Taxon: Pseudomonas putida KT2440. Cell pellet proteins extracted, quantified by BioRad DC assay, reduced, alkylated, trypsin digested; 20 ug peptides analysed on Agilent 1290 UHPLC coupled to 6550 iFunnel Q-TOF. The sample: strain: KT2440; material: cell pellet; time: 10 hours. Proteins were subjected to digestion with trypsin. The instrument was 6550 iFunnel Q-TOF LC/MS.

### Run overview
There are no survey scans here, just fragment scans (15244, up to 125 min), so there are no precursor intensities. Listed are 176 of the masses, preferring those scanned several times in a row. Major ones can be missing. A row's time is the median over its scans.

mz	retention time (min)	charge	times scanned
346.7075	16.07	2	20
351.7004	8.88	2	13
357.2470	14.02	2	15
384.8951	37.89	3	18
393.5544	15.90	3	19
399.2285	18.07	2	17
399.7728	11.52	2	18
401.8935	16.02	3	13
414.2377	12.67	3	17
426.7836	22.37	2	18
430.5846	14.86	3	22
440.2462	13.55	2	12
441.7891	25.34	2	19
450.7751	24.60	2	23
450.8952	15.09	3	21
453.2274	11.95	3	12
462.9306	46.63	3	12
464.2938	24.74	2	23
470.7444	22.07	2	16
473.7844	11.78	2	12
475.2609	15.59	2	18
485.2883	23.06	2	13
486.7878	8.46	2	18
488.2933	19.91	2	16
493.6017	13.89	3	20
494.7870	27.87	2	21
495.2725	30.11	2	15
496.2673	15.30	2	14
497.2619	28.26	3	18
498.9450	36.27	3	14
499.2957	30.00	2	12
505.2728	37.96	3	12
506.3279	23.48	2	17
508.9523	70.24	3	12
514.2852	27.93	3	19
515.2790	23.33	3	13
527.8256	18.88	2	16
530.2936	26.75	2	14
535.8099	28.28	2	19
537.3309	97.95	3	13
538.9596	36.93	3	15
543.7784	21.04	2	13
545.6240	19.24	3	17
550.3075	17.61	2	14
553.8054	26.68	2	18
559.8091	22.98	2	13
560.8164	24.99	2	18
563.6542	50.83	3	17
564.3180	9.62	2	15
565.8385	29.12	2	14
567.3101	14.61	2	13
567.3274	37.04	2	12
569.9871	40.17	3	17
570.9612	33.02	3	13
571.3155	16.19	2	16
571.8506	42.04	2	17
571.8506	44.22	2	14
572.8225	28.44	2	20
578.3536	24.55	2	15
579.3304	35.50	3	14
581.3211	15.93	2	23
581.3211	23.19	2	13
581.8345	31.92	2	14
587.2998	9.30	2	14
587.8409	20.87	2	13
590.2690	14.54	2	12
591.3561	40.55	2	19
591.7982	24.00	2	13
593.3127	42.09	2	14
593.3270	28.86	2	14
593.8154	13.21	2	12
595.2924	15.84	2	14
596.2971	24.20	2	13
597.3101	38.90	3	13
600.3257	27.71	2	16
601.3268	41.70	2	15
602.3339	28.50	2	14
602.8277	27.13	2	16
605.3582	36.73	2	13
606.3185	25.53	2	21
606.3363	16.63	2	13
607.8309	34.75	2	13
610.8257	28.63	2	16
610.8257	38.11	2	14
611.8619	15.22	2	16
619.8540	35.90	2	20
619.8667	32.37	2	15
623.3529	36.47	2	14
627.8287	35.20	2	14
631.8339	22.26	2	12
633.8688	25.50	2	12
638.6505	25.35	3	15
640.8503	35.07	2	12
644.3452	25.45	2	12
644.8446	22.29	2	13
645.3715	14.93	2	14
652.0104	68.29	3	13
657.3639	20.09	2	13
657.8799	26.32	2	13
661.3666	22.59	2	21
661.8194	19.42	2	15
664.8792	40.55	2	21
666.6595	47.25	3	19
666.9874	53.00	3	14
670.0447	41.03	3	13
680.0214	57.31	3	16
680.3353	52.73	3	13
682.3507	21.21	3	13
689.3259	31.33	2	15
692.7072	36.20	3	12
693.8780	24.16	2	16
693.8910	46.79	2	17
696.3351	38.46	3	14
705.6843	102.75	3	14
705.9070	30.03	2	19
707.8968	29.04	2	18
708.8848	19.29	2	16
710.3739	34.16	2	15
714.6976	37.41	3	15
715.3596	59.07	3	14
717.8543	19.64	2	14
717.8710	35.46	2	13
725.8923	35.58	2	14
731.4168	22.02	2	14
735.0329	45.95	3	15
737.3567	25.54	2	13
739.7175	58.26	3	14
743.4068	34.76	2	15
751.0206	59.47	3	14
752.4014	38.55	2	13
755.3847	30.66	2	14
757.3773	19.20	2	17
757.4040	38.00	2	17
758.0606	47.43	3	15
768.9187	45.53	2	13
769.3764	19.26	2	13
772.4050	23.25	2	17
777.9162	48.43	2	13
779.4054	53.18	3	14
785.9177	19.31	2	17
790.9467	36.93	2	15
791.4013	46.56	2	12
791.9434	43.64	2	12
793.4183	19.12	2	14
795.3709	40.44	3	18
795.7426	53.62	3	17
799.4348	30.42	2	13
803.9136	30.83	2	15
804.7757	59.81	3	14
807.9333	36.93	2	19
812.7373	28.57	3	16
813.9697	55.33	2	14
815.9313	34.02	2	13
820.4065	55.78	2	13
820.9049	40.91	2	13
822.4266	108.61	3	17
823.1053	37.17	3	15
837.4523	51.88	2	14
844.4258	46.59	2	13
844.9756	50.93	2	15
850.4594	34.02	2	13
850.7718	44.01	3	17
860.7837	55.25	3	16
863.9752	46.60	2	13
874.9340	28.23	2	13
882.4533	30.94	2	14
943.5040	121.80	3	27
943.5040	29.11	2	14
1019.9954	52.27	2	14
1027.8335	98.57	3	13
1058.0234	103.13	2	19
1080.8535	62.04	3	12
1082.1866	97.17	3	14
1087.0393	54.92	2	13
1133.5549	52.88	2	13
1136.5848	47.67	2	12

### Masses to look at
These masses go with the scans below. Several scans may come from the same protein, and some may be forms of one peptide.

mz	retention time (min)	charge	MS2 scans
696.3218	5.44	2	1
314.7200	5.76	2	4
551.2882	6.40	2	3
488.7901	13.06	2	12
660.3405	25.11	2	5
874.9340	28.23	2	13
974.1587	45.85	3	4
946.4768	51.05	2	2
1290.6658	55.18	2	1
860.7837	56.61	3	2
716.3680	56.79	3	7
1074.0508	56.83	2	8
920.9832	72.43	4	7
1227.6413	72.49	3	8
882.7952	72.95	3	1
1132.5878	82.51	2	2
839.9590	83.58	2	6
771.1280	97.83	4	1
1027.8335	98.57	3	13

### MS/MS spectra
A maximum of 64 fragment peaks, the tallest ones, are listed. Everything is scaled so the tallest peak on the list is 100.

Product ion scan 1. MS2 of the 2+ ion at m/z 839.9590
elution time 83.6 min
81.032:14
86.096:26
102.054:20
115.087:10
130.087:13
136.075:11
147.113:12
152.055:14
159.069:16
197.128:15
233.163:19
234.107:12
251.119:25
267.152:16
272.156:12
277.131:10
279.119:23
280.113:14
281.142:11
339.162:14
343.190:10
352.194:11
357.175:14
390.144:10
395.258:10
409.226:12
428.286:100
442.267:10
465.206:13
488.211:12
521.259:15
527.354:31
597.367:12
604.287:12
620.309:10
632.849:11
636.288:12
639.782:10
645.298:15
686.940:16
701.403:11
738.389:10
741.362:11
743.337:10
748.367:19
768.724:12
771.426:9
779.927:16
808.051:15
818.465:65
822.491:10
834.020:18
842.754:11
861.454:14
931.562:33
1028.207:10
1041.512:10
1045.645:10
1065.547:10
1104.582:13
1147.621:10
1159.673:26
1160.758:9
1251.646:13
Peak identities:
y1	147.113
y4	428.286
y5	527.354
y9	931.562
y11	1159.673
b2	279.119
b6	748.367
b7	861.454
b11	1251.646
y1-NH3	130.087
a2	251.119
int LQD	357.175
imm(L/I)	86.096
Proposed peptide: FMLQDLLGSFVPALK
Confidence in the match: 99%

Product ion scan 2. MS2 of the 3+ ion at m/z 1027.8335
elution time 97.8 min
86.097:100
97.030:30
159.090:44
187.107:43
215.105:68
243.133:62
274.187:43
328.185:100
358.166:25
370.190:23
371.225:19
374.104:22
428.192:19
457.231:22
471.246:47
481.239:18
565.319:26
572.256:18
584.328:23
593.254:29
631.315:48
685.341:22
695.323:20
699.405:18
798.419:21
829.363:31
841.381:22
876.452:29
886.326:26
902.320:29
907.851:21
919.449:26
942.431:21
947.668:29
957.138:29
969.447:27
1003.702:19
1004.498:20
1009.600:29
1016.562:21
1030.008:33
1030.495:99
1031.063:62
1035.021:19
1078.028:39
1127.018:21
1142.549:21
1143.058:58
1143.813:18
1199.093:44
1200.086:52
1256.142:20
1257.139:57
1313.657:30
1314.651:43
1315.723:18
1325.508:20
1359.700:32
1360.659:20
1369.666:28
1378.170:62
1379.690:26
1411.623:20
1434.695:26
Peak identities:
y9	1016.562
y10++	565.319
y11	1315.723
y18++	1078.028
y19++	1142.549
y20++	1199.093
b2	215.105
b3	328.185
b4	457.231
b5	572.256
b6	685.341
b7	798.419
a2	187.107
int LEDI	471.246
imm(L/I)	86.097
imm(W)	159.090
Proposed peptide: DVLEDILESEEEHIDWLETQLGLIDK
Confidence in the match: 90%

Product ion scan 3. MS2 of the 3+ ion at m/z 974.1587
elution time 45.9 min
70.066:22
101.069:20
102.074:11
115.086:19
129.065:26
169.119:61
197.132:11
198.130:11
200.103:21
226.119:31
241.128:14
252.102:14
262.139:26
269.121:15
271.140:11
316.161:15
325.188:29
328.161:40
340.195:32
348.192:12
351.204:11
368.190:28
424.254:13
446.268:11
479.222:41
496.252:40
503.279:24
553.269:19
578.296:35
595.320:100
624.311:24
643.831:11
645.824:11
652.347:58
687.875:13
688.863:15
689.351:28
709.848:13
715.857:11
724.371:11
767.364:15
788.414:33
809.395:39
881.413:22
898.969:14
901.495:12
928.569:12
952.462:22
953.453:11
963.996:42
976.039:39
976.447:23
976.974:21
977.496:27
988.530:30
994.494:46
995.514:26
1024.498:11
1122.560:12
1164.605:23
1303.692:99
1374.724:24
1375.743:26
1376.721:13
Peak identities:
y2	262.139
y4	446.268
y5	503.279
y7	689.351
y8	788.414
y9	901.495
y10	988.530
y13	1303.692
y13++	652.347
y14	1374.724
y14++	687.875
y20++	963.996
b3	269.121
b4	368.190
b5	496.252
b6	595.320
b8	767.364
b9	881.413
b10	994.494
y13-NH3++	643.831
b3-NH3	252.102
b5-NH3	479.222
b6-NH3	578.296
a3	241.128
a4	340.195
int AG	129.065
int QA	200.103
int PQ	226.119
int AQA	271.140
int PVQ	325.188
int QAGA	328.161
int FSL	348.192
int PVQV	424.254
int PQAGAQ	553.269
imm(P)	70.066
imm(Q)	101.069
Proposed peptide: GNPVQVN[+0.9840]GNLPQAGAQAPAFSLVGEGLADK
Confidence in the match: 90%
Competing matches: GNPVQVNGN[+0.9840]LPQAGAQAPAFSLVGEGLADK, 5%

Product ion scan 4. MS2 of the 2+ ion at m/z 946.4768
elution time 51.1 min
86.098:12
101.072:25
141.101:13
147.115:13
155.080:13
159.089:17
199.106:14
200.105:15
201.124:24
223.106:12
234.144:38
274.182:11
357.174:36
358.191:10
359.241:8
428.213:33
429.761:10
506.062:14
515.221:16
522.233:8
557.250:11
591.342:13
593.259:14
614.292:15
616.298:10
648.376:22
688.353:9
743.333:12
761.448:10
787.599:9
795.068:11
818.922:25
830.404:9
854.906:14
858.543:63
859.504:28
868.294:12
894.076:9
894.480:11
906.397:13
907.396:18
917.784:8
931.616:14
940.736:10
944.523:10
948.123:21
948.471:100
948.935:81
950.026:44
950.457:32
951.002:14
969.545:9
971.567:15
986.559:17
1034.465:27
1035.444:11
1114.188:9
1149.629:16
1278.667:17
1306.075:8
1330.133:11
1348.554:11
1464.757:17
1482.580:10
Peak identities:
y1	147.115
y2	234.144
y5	591.342
y6	648.376
y7	761.448
y8++	429.761
y9	986.559
y10	1149.629
y11	1278.667
y12	1464.757
b3	357.174
b4	428.213
b5	614.292
b6	743.333
b7	906.397
b8	1034.465
y9-NH3	969.545
a2	201.124
int QAWE	515.221
imm(L/I)	86.098
imm(Q)	101.072
imm(W)	159.089
Proposed peptide: DIQAWEYQPLGPFLSK
Confidence in the match: 99%

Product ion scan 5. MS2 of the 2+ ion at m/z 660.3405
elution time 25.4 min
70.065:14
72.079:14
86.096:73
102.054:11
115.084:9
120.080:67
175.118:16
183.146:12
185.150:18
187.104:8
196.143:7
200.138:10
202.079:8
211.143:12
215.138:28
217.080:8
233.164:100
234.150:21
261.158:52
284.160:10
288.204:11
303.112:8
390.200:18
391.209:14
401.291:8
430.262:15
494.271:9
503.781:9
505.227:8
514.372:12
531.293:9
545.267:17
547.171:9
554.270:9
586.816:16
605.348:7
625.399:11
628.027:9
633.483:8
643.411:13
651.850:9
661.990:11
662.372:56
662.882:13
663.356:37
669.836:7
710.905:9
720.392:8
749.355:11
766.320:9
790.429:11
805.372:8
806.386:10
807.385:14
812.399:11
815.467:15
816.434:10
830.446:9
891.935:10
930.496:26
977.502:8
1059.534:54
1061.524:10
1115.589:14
Peak identities:
y1	175.118
y2	288.204
y3	401.291
y4	514.372
y5	643.411
y7	815.467
y8	930.496
y9	1059.534
y10++	586.816
b2	261.158
b3	390.200
b4	505.227
y5-H2O	625.399
a2	233.164
imm(L/I)	86.096
imm(E)	102.054
imm(F)	120.080
Proposed peptide: FLEDGDEIILR
Confidence in the match: 99%

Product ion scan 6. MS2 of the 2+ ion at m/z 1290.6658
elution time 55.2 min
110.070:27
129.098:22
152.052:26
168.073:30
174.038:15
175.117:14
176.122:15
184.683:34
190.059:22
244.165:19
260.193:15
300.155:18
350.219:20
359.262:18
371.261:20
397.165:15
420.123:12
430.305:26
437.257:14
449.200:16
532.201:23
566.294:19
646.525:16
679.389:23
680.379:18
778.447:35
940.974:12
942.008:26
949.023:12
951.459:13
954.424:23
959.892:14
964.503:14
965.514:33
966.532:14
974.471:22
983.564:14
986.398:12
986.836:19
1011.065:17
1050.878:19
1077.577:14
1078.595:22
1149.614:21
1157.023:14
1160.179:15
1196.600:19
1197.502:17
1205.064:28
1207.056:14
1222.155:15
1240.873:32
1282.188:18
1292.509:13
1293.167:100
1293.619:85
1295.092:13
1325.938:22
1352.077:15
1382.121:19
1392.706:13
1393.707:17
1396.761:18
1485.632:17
Peak identities:
y2	260.193
y3	359.262
y4	430.305
b3	350.219
b4	437.257
b5	566.294
b6	679.389
b7	778.447
b9	964.503
b10	1077.577
b13	1392.706
precursor-NH3++	1282.188
imm(H)	110.070
b13 iso1	1393.707
Proposed peptide: VLHSELVGEIADEPNYEAALAVLK
Confidence in the match: 85%
Competing matches: other, 15%

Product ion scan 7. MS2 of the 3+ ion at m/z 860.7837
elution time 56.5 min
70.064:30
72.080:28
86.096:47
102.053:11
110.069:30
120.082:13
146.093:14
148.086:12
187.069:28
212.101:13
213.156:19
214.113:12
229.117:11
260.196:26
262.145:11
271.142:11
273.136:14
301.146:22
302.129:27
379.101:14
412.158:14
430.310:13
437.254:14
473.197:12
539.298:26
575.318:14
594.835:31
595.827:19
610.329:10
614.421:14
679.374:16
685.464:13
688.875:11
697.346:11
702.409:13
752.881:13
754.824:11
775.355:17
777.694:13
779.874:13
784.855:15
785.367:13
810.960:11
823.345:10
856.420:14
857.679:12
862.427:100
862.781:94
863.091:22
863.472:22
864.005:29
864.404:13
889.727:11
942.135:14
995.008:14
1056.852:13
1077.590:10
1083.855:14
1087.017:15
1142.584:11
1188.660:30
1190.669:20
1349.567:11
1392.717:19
Same neutral mass as scan 6, at another charge. Shared peaks include that scan's b4, b6, b10, b13, y2 and y4.
Peak identities:
y2	260.196
y4	430.310
y6	614.421
y7	685.464
y11	1188.660
y11++	594.835
b2	213.156
b4	437.254
b6	679.374
b10	1077.590
b10++	539.298
b13	1392.717
imm(P)	70.064
imm(V)	72.080
imm(L/I)	86.096
imm(E)	102.053
imm(H)	110.069
Proposed peptide: VLHSELVGEIADEPNYEAALAVLK
Confidence in the match: 90%

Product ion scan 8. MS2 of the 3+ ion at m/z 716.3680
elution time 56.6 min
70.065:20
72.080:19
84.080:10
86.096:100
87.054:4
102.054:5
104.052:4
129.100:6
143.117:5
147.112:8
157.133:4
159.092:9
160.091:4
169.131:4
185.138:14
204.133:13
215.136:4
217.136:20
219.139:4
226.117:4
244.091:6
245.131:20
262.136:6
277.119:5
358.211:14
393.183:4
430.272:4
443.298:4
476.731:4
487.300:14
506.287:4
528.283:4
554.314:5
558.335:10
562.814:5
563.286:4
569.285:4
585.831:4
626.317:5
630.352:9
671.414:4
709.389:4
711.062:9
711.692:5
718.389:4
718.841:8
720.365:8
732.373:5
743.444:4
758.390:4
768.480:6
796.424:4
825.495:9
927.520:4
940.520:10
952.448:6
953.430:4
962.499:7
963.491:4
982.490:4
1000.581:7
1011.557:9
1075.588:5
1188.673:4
Peak identities:
y4	430.272
y5	487.300
y6	558.335
y7	671.414
y8	768.480
y9	825.495
y10	940.520
y11	1011.557
y11++	506.287
y12++	562.814
b2	277.119
b8	952.448
y12-NH3++	554.314
a1	102.054
int EN	244.091
imm(P)	70.065
imm(V)	72.080
imm(L/I)	86.096
imm(N)	87.054
Proposed peptide: EFLENYGVAIADGPLAGLAAR
Confidence in the match: 99%

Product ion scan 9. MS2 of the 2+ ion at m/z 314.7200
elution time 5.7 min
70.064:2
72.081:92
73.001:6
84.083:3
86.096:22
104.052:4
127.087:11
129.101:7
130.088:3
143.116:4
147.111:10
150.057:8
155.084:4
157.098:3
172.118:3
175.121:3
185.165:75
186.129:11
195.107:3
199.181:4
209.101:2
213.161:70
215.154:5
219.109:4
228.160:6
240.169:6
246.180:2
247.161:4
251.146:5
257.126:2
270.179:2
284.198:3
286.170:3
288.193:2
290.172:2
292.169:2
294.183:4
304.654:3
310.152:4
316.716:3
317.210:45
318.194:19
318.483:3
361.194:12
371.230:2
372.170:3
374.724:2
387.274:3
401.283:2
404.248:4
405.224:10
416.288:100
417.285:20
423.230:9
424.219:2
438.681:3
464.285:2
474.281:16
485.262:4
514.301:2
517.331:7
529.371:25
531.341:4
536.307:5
Peak identities: nothing assigned
Proposed peptide: no confident match

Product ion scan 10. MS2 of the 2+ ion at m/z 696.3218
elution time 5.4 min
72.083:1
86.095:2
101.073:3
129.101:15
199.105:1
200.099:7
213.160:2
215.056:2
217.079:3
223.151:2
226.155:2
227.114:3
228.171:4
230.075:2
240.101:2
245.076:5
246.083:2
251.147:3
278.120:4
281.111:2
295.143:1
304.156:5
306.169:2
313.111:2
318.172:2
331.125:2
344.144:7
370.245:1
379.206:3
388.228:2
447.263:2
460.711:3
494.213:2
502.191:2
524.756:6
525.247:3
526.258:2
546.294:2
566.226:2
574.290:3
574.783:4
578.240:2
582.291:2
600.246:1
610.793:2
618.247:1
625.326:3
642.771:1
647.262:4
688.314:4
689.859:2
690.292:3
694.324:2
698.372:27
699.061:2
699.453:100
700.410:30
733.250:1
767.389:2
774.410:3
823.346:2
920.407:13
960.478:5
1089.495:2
Peak identities:
y3	388.228
y5	546.294
y7	774.410
y9	960.478
b3	230.075
b4	331.125
b7	618.247
b8	733.250
b4-H2O	313.111
imm(V)	72.083
imm(L/I)	86.095
Proposed peptide: GDGTTGEDISANVR
Confidence in the match: 85%
Competing matches: DEVKPEQFDER, 10%

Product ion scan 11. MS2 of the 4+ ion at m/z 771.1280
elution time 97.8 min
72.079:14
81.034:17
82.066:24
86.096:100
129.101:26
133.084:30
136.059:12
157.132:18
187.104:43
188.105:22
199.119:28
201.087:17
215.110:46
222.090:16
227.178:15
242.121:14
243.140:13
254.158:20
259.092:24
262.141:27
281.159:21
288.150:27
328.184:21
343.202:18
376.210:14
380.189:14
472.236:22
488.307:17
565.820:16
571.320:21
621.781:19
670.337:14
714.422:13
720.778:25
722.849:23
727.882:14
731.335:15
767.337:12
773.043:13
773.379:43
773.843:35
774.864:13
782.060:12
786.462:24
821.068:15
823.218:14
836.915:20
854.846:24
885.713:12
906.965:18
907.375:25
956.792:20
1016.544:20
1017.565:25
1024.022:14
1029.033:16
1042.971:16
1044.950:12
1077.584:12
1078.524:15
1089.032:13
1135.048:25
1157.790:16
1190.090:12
Peak identities:
y2	262.141
y4	488.307
y7	786.462
y9	1016.544
b3	328.184
y1-H2O	129.101
y20-H2O++	1190.090
a2	187.104
int EHI	380.189
int LETQ	472.236
imm(V)	72.079
imm(L/I)	86.096
Proposed peptide: DVLEDILESEEEHIDWLETQLGLIDK
Confidence in the match: 60%
Competing matches: other, 40%

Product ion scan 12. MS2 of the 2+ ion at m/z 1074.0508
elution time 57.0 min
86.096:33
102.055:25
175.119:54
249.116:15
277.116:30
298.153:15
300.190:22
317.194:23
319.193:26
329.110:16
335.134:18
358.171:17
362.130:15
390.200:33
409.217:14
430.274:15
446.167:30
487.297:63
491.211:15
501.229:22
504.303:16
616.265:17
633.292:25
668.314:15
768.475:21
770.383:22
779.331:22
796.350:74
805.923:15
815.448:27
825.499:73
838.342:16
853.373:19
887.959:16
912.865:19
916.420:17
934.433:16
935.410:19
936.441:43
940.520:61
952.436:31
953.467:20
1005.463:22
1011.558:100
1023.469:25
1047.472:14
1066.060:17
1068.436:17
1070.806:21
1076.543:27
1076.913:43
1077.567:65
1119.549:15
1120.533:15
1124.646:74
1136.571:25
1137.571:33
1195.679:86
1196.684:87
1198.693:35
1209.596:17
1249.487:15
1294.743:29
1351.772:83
Same neutral mass as scan 8, in a different charge state and at about the same time. Shared peaks include scan 8's b2, b8, y4, y5, y8, y9, y10 and y11.
Peak identities:
y1	175.119
y3	317.194
y4	430.274
y5	487.297
y8	768.475
y9	825.499
y10	940.520
y11	1011.558
y12	1124.646
y13	1195.679
y14	1294.743
y15	1351.772
b2	277.116
b3	390.200
b5	633.292
b6	796.350
b7	853.373
b8	952.436
b9	1023.469
b10	1136.571
y17-H2O++	805.923
b4-H2O	501.229
b5-NH3	616.265
b6-NH3	779.331
b8-H2O	934.433
b8-NH3	935.410
b9-H2O	1005.463
b10-NH3	1119.549
a1	102.055
int NYG	335.134
imm(L/I)	86.096
b10 iso1	1137.571
y13 iso1	1196.684
Proposed peptide: EFLENYGVAIADGPLAGLAAR
Confidence in the match: 99%

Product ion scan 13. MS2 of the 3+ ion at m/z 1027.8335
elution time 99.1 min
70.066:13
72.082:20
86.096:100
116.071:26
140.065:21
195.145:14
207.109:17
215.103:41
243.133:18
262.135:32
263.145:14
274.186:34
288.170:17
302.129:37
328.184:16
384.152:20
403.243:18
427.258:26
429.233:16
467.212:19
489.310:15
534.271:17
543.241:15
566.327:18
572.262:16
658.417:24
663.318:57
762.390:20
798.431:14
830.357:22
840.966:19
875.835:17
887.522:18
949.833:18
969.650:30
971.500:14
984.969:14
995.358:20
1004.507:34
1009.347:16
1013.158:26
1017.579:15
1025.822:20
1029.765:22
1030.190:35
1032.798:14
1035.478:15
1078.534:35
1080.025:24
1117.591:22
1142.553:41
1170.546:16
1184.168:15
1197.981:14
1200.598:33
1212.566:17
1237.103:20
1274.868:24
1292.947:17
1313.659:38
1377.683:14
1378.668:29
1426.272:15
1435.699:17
The same precursor as scan 2. Recurring here: that scan's b2, b3, b5, b7 and y19++.
Peak identities:
y2	262.135
y6	658.417
y8	887.522
y14++	840.966
y19++	1142.553
y23++	1377.683
b2	215.103
b3	328.184
b5	572.262
b7	798.431
b20++	1212.566
imm(V)	72.082
imm(L/I)	86.096
Proposed peptide: DVLEDILESEEEHIDWLETQLGLIDK
Confidence in the match: 90%

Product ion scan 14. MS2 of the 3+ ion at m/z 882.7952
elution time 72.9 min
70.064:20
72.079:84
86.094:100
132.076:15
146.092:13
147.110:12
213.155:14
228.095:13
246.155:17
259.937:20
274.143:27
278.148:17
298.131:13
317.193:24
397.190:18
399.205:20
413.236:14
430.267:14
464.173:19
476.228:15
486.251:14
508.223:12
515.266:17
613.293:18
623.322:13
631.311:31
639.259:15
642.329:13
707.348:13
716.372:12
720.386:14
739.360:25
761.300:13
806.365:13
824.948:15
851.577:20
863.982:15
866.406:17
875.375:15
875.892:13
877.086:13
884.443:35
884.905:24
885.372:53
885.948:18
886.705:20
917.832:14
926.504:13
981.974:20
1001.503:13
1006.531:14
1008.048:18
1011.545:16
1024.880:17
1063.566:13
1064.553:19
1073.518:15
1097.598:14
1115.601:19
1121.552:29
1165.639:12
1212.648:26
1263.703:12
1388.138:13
Peak identities: nothing assigned
Proposed peptide: no reliable match

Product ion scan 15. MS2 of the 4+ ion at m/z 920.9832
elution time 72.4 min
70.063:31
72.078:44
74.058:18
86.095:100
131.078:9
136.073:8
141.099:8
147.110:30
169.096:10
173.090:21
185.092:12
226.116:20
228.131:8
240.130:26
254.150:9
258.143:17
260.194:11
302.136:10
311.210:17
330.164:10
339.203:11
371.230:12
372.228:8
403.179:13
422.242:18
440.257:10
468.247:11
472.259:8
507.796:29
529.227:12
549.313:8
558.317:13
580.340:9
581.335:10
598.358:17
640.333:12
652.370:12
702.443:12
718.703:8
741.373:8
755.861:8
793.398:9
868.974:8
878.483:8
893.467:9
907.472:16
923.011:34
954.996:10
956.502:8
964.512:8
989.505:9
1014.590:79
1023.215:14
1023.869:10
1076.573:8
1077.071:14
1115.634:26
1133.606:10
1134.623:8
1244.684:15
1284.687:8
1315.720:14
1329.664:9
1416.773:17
Peak identities:
y2	260.194
y6	702.443
y9	1014.590
y9++	507.796
y10	1115.634
y10++	558.317
y11	1244.684
y12	1315.720
y13	1416.773
b3	258.143
b4	371.230
b6	598.358
b17++	907.472
b21++	1076.573
y10-H2O++	549.313
y17-H2O++	868.974
b3-H2O	240.130
b5-NH3	468.247
b6-H2O	580.340
b6-NH3	581.335
b7-NH3	652.370
b18-H2O++	954.996
int PS	185.092
int TAE	302.136
int TDI	330.164
int LPAG	339.203
int PSQTD	529.227
imm(P)	70.063
imm(L/I)	86.095
b21++ iso1	1077.071
Proposed peptide: GTVLNLALGFSHPVDYELPAGITAETPSQTDILIK
Confidence in the match: 90%

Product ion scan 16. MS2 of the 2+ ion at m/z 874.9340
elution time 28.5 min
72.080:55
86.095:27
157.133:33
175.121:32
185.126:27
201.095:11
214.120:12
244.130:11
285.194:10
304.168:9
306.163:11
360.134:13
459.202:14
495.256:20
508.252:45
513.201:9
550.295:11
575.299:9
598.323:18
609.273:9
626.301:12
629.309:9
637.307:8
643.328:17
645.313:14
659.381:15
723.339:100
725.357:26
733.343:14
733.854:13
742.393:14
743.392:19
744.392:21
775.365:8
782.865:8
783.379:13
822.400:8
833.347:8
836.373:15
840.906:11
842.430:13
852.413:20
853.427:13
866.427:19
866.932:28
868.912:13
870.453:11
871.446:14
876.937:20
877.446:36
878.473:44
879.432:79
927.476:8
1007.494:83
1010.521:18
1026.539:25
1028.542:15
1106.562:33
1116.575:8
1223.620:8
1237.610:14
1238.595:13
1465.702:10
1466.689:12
Peak identities:
y1	175.121
y4	508.252
y6	723.339
y7	822.400
y8	879.432
y9	1007.494
y10	1106.562
y11	1237.610
y13	1465.702
y13++	733.343
y14++	782.865
b2	185.126
b6	643.328
b7	742.393
b8	870.453
b9	927.476
b10	1026.539
b5-NH3	495.256
b6-NH3	626.301
b7-NH3	725.357
b8-NH3	853.427
b12-H2O	1223.620
a2	157.133
precursor-NH3++	866.427
int VN	214.120
int GVS	244.130
int NNM	360.134
int VNNM	459.202
imm(V)	72.080
imm(L/I)	86.095
precursor-NH3++ iso1	866.932
Proposed peptide: ALVNNMVQGVSQGFER
Confidence in the match: 99%

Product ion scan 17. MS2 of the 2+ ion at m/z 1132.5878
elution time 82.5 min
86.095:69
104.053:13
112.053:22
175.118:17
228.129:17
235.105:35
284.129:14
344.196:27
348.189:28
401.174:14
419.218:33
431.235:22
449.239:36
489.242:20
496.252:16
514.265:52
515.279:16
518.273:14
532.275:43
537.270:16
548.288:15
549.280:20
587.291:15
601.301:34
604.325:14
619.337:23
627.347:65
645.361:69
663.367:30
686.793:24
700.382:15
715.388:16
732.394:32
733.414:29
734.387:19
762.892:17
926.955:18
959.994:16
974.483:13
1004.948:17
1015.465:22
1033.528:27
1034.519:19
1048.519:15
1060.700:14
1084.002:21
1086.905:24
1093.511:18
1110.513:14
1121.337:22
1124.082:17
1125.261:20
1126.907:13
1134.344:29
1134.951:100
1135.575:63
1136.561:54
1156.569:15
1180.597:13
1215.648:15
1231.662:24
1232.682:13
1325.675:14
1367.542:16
Peak identities:
y1	175.118
y4	548.288
y6	732.394
b2	235.105
b3	348.189
b4	449.239
b6	663.367
b9	1033.528
b11	1231.662
b5-H2O	532.275
b6-H2O	645.361
precursor-NH3++	1124.082
imm(L/I)	86.095
Proposed peptide: SFITTISPWVVTAEALEPFR
Confidence in the match: 45%
Competing matches: SFITTLSPWVVTAEALEPFR, 45%

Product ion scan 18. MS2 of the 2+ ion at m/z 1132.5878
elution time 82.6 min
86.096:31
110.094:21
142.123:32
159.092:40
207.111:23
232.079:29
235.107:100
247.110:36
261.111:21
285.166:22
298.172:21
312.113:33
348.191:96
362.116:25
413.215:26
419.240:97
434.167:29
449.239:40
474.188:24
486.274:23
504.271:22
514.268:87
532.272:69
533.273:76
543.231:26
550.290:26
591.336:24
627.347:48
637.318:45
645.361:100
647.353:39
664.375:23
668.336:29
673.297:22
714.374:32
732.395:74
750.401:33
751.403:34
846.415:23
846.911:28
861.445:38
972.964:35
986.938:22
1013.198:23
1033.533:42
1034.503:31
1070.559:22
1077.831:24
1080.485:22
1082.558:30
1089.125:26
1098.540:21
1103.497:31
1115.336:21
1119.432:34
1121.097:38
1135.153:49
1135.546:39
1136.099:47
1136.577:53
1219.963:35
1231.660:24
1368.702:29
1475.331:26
Peak identities:
y3	419.240
y6	732.395
y7	861.445
b2	235.107
b3	348.191
b4	449.239
b5	550.290
b7	750.401
b9	1033.533
b11	1231.660
b5-H2O	532.272
b6-H2O	645.361
a2	207.111
int WVVT	486.274
imm(L/I)	86.096
imm(W)	159.092
Proposed peptide: SFITTISPWVVTAEALEPFR
Confidence in the match: 50%
Competing matches: SFITTLSPWVVTAEALEPFR, 50%

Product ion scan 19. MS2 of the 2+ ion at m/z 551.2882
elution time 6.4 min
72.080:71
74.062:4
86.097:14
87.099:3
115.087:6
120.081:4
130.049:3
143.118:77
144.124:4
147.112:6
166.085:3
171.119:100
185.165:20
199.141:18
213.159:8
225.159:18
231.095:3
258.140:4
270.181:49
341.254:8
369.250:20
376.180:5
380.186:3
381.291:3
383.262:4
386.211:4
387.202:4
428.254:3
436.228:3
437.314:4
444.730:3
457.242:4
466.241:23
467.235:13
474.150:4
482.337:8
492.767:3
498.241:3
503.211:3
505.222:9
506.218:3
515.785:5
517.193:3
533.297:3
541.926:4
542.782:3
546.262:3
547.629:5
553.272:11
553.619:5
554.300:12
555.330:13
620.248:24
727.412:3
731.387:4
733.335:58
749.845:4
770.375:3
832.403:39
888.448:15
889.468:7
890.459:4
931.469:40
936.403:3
Peak identities:
y1	147.112
y3	376.180
y4	505.222
y5	620.248
y6	733.335
y7	832.403
y8	931.469
y8++	466.241
b3	270.181
b4	369.250
b5	482.337
y8-H2O++	457.242
a2	143.118
a4	341.254
precursor-NH3++	542.782
int VL-CO	185.165
int VL	213.159
imm(V)	72.080
imm(L/I)	86.097
Proposed peptide: AVVVLDENDK
Confidence in the match: 75%
Competing matches: AVVVIDENDK, 25%

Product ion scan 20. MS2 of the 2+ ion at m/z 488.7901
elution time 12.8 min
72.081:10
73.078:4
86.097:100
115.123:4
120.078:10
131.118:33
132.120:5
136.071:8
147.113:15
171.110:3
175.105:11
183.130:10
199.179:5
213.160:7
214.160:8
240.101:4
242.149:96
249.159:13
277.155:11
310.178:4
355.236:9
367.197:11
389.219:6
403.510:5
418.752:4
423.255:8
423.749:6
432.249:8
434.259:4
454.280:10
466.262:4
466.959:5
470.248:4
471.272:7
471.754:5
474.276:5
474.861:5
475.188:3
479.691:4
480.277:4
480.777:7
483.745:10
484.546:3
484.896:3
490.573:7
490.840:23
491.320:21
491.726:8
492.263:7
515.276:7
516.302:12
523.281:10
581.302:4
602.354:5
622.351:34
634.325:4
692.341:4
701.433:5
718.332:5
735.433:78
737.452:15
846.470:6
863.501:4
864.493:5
Peak identities:
y1	147.113
y2	310.178
y3	367.197
y4	466.262
y5	523.281
y6	622.351
y7	735.433
y8	863.501
y8++	432.249
b2	242.149
b3	355.236
y8-NH3	846.470
precursor-NH3++	480.277
int LV	213.160
imm(V)	72.081
imm(L/I)	86.097
Proposed peptide: LQLVGVGYK
Confidence in the match: 99%

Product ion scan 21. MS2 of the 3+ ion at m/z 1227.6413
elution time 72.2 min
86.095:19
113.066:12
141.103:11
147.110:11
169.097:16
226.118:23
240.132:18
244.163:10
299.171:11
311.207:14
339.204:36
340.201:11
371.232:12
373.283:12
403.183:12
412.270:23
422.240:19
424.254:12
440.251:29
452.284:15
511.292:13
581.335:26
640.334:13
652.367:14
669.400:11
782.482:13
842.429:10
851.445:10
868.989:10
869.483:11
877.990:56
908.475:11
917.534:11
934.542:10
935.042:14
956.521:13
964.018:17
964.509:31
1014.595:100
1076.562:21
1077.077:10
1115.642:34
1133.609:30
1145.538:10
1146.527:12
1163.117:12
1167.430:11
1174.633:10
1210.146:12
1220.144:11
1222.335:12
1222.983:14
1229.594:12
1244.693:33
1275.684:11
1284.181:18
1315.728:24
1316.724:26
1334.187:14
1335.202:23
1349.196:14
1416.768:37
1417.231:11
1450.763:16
The same neutral mass as scan 15, in a different charge state and at about the same time. Recurring here: scan 15's b4, b21++, y9, y10, y11, y12 and y13.
Peak identities:
y1	147.110
y3	373.283
y8	917.534
y9	1014.595
y10	1115.642
y11	1244.693
y12	1315.728
y13	1416.768
y17++	877.990
y18++	934.542
b4	371.232
b7	669.400
b8	782.482
b18++	964.018
b21++	1076.562
b26++	1334.187
y17-H2O++	868.989
y17-NH3++	869.483
b3-H2O	240.132
b6-NH3	581.335
b7-NH3	652.367
b23-H2O++	1174.633
b24-H2O++	1210.146
b28-H2O++	1417.231
int PA-CO	141.103
int PA	169.097
int PAG	226.118
int LPAG	339.204
int TAET	403.183
int PAGIT	440.251
int PAGITA	511.292
imm(L/I)	86.095
y18++ iso1	935.042
y12 iso1	1316.724
Proposed peptide: GTVLNLALGFSHPVDYELPAGITAETPSQTDILIK
Confidence in the match: 90%

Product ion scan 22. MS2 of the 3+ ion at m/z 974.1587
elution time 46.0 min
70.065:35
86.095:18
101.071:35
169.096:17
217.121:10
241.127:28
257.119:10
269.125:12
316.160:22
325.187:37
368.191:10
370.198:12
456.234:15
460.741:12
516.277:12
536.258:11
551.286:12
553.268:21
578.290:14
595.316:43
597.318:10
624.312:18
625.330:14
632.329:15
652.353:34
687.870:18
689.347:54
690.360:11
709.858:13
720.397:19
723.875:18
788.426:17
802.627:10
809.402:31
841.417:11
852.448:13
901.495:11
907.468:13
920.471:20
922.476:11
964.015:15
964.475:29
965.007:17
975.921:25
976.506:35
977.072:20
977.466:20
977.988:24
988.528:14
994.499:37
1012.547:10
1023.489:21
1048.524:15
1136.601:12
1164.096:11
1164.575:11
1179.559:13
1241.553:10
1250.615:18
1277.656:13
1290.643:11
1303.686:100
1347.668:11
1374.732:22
The same precursor as scan 3 and at about the same time. Shared peaks include that scan's y8, y9, y10, y13, y13++, y14, y14++ and y20++.
Peak identities:
y6	632.329
y7	689.347
y8	788.426
y9	901.495
y10	988.528
y13	1303.686
y13++	652.353
y14	1374.732
y14++	687.870
y20++	964.015
b3	269.125
b4	368.191
b6	595.316
b10	994.499
b13	1290.643
b14	1347.668
b6-NH3	578.290
b10-NH3	977.466
a3	241.127
int AP	169.096
int PVQ	325.187
imm(P)	70.065
imm(L/I)	86.095
imm(Q)	101.071
Proposed peptide: GNPVQVN[+0.9840]GNLPQAGAQAPAFSLVGEGLADK
Confidence in the match: 70%
Competing matches: GNPVQVNGN[+0.9840]LPQAGAQAPAFSLVGEGLADK, 10%; other, 20%

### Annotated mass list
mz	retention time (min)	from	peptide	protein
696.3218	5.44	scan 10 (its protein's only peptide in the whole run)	GDGTTGEDISANVR	ligA (rests on one peptide)
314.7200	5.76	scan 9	unknown	-
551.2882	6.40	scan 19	AVVVLDENDK (I or L uncertain)	tpx
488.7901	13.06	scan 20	LQLVGVGYK	rplF
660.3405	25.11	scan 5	FLEDGDEIILR	hmgB
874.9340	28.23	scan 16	ALVNNMVQGVSQGFER	rplF
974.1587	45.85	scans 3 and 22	GNPVQVN[+0.9840]GNLPQAGAQAPAFSLVGEGLADK (site uncertain)	tpx
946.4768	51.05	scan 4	DIQAWEYQPLGPFLSK	hmgB
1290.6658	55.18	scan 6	VLHSELVGEIADEPNYEAALAVLK	tpx
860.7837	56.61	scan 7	VLHSELVGEIADEPNYEAALAVLK	tpx
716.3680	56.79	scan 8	EFLENYGVAIADGPLAGLAAR	tpx
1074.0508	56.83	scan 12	EFLENYGVAIADGPLAGLAAR	tpx
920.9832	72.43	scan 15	GTVLNLALGFSHPVDYELPAGITAETPSQTDILIK	rplF
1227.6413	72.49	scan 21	GTVLNLALGFSHPVDYELPAGITAETPSQTDILIK	rplF
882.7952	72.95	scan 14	unknown	-
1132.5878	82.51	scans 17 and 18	SFITTISPWVVTAEALEPFR (I or L uncertain)	hmgB
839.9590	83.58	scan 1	FMLQDLLGSFVPALK	yjiY
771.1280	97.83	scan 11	DVLEDILESEEEHIDWLETQLGLIDK (uncertain)	bfr-II, if the peptide is right
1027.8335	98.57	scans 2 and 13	DVLEDILESEEEHIDWLETQLGLIDK	bfr-II

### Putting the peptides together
- Scans 3, 6, 7, 8, 12, 19 and 22: 4 peptides of Thiol peroxidase (tpx, Q88GY0). These scans cover residues 8-37 and 112-166 of its 166 residues.
- Scans 4, 5, 17 and 18: 3 peptides of fumarylacetoacetase (hmgB, Q88E48). These scans cover residues 241-276 and 396-406 of its 430 residues.
- Scans 15, 16, 20 and 21: 3 peptides of Large ribosomal subunit protein uL6 (rplF, Q88QM0). These scans cover residues 70-85, 87-95 and 100-134 of its 177 residues.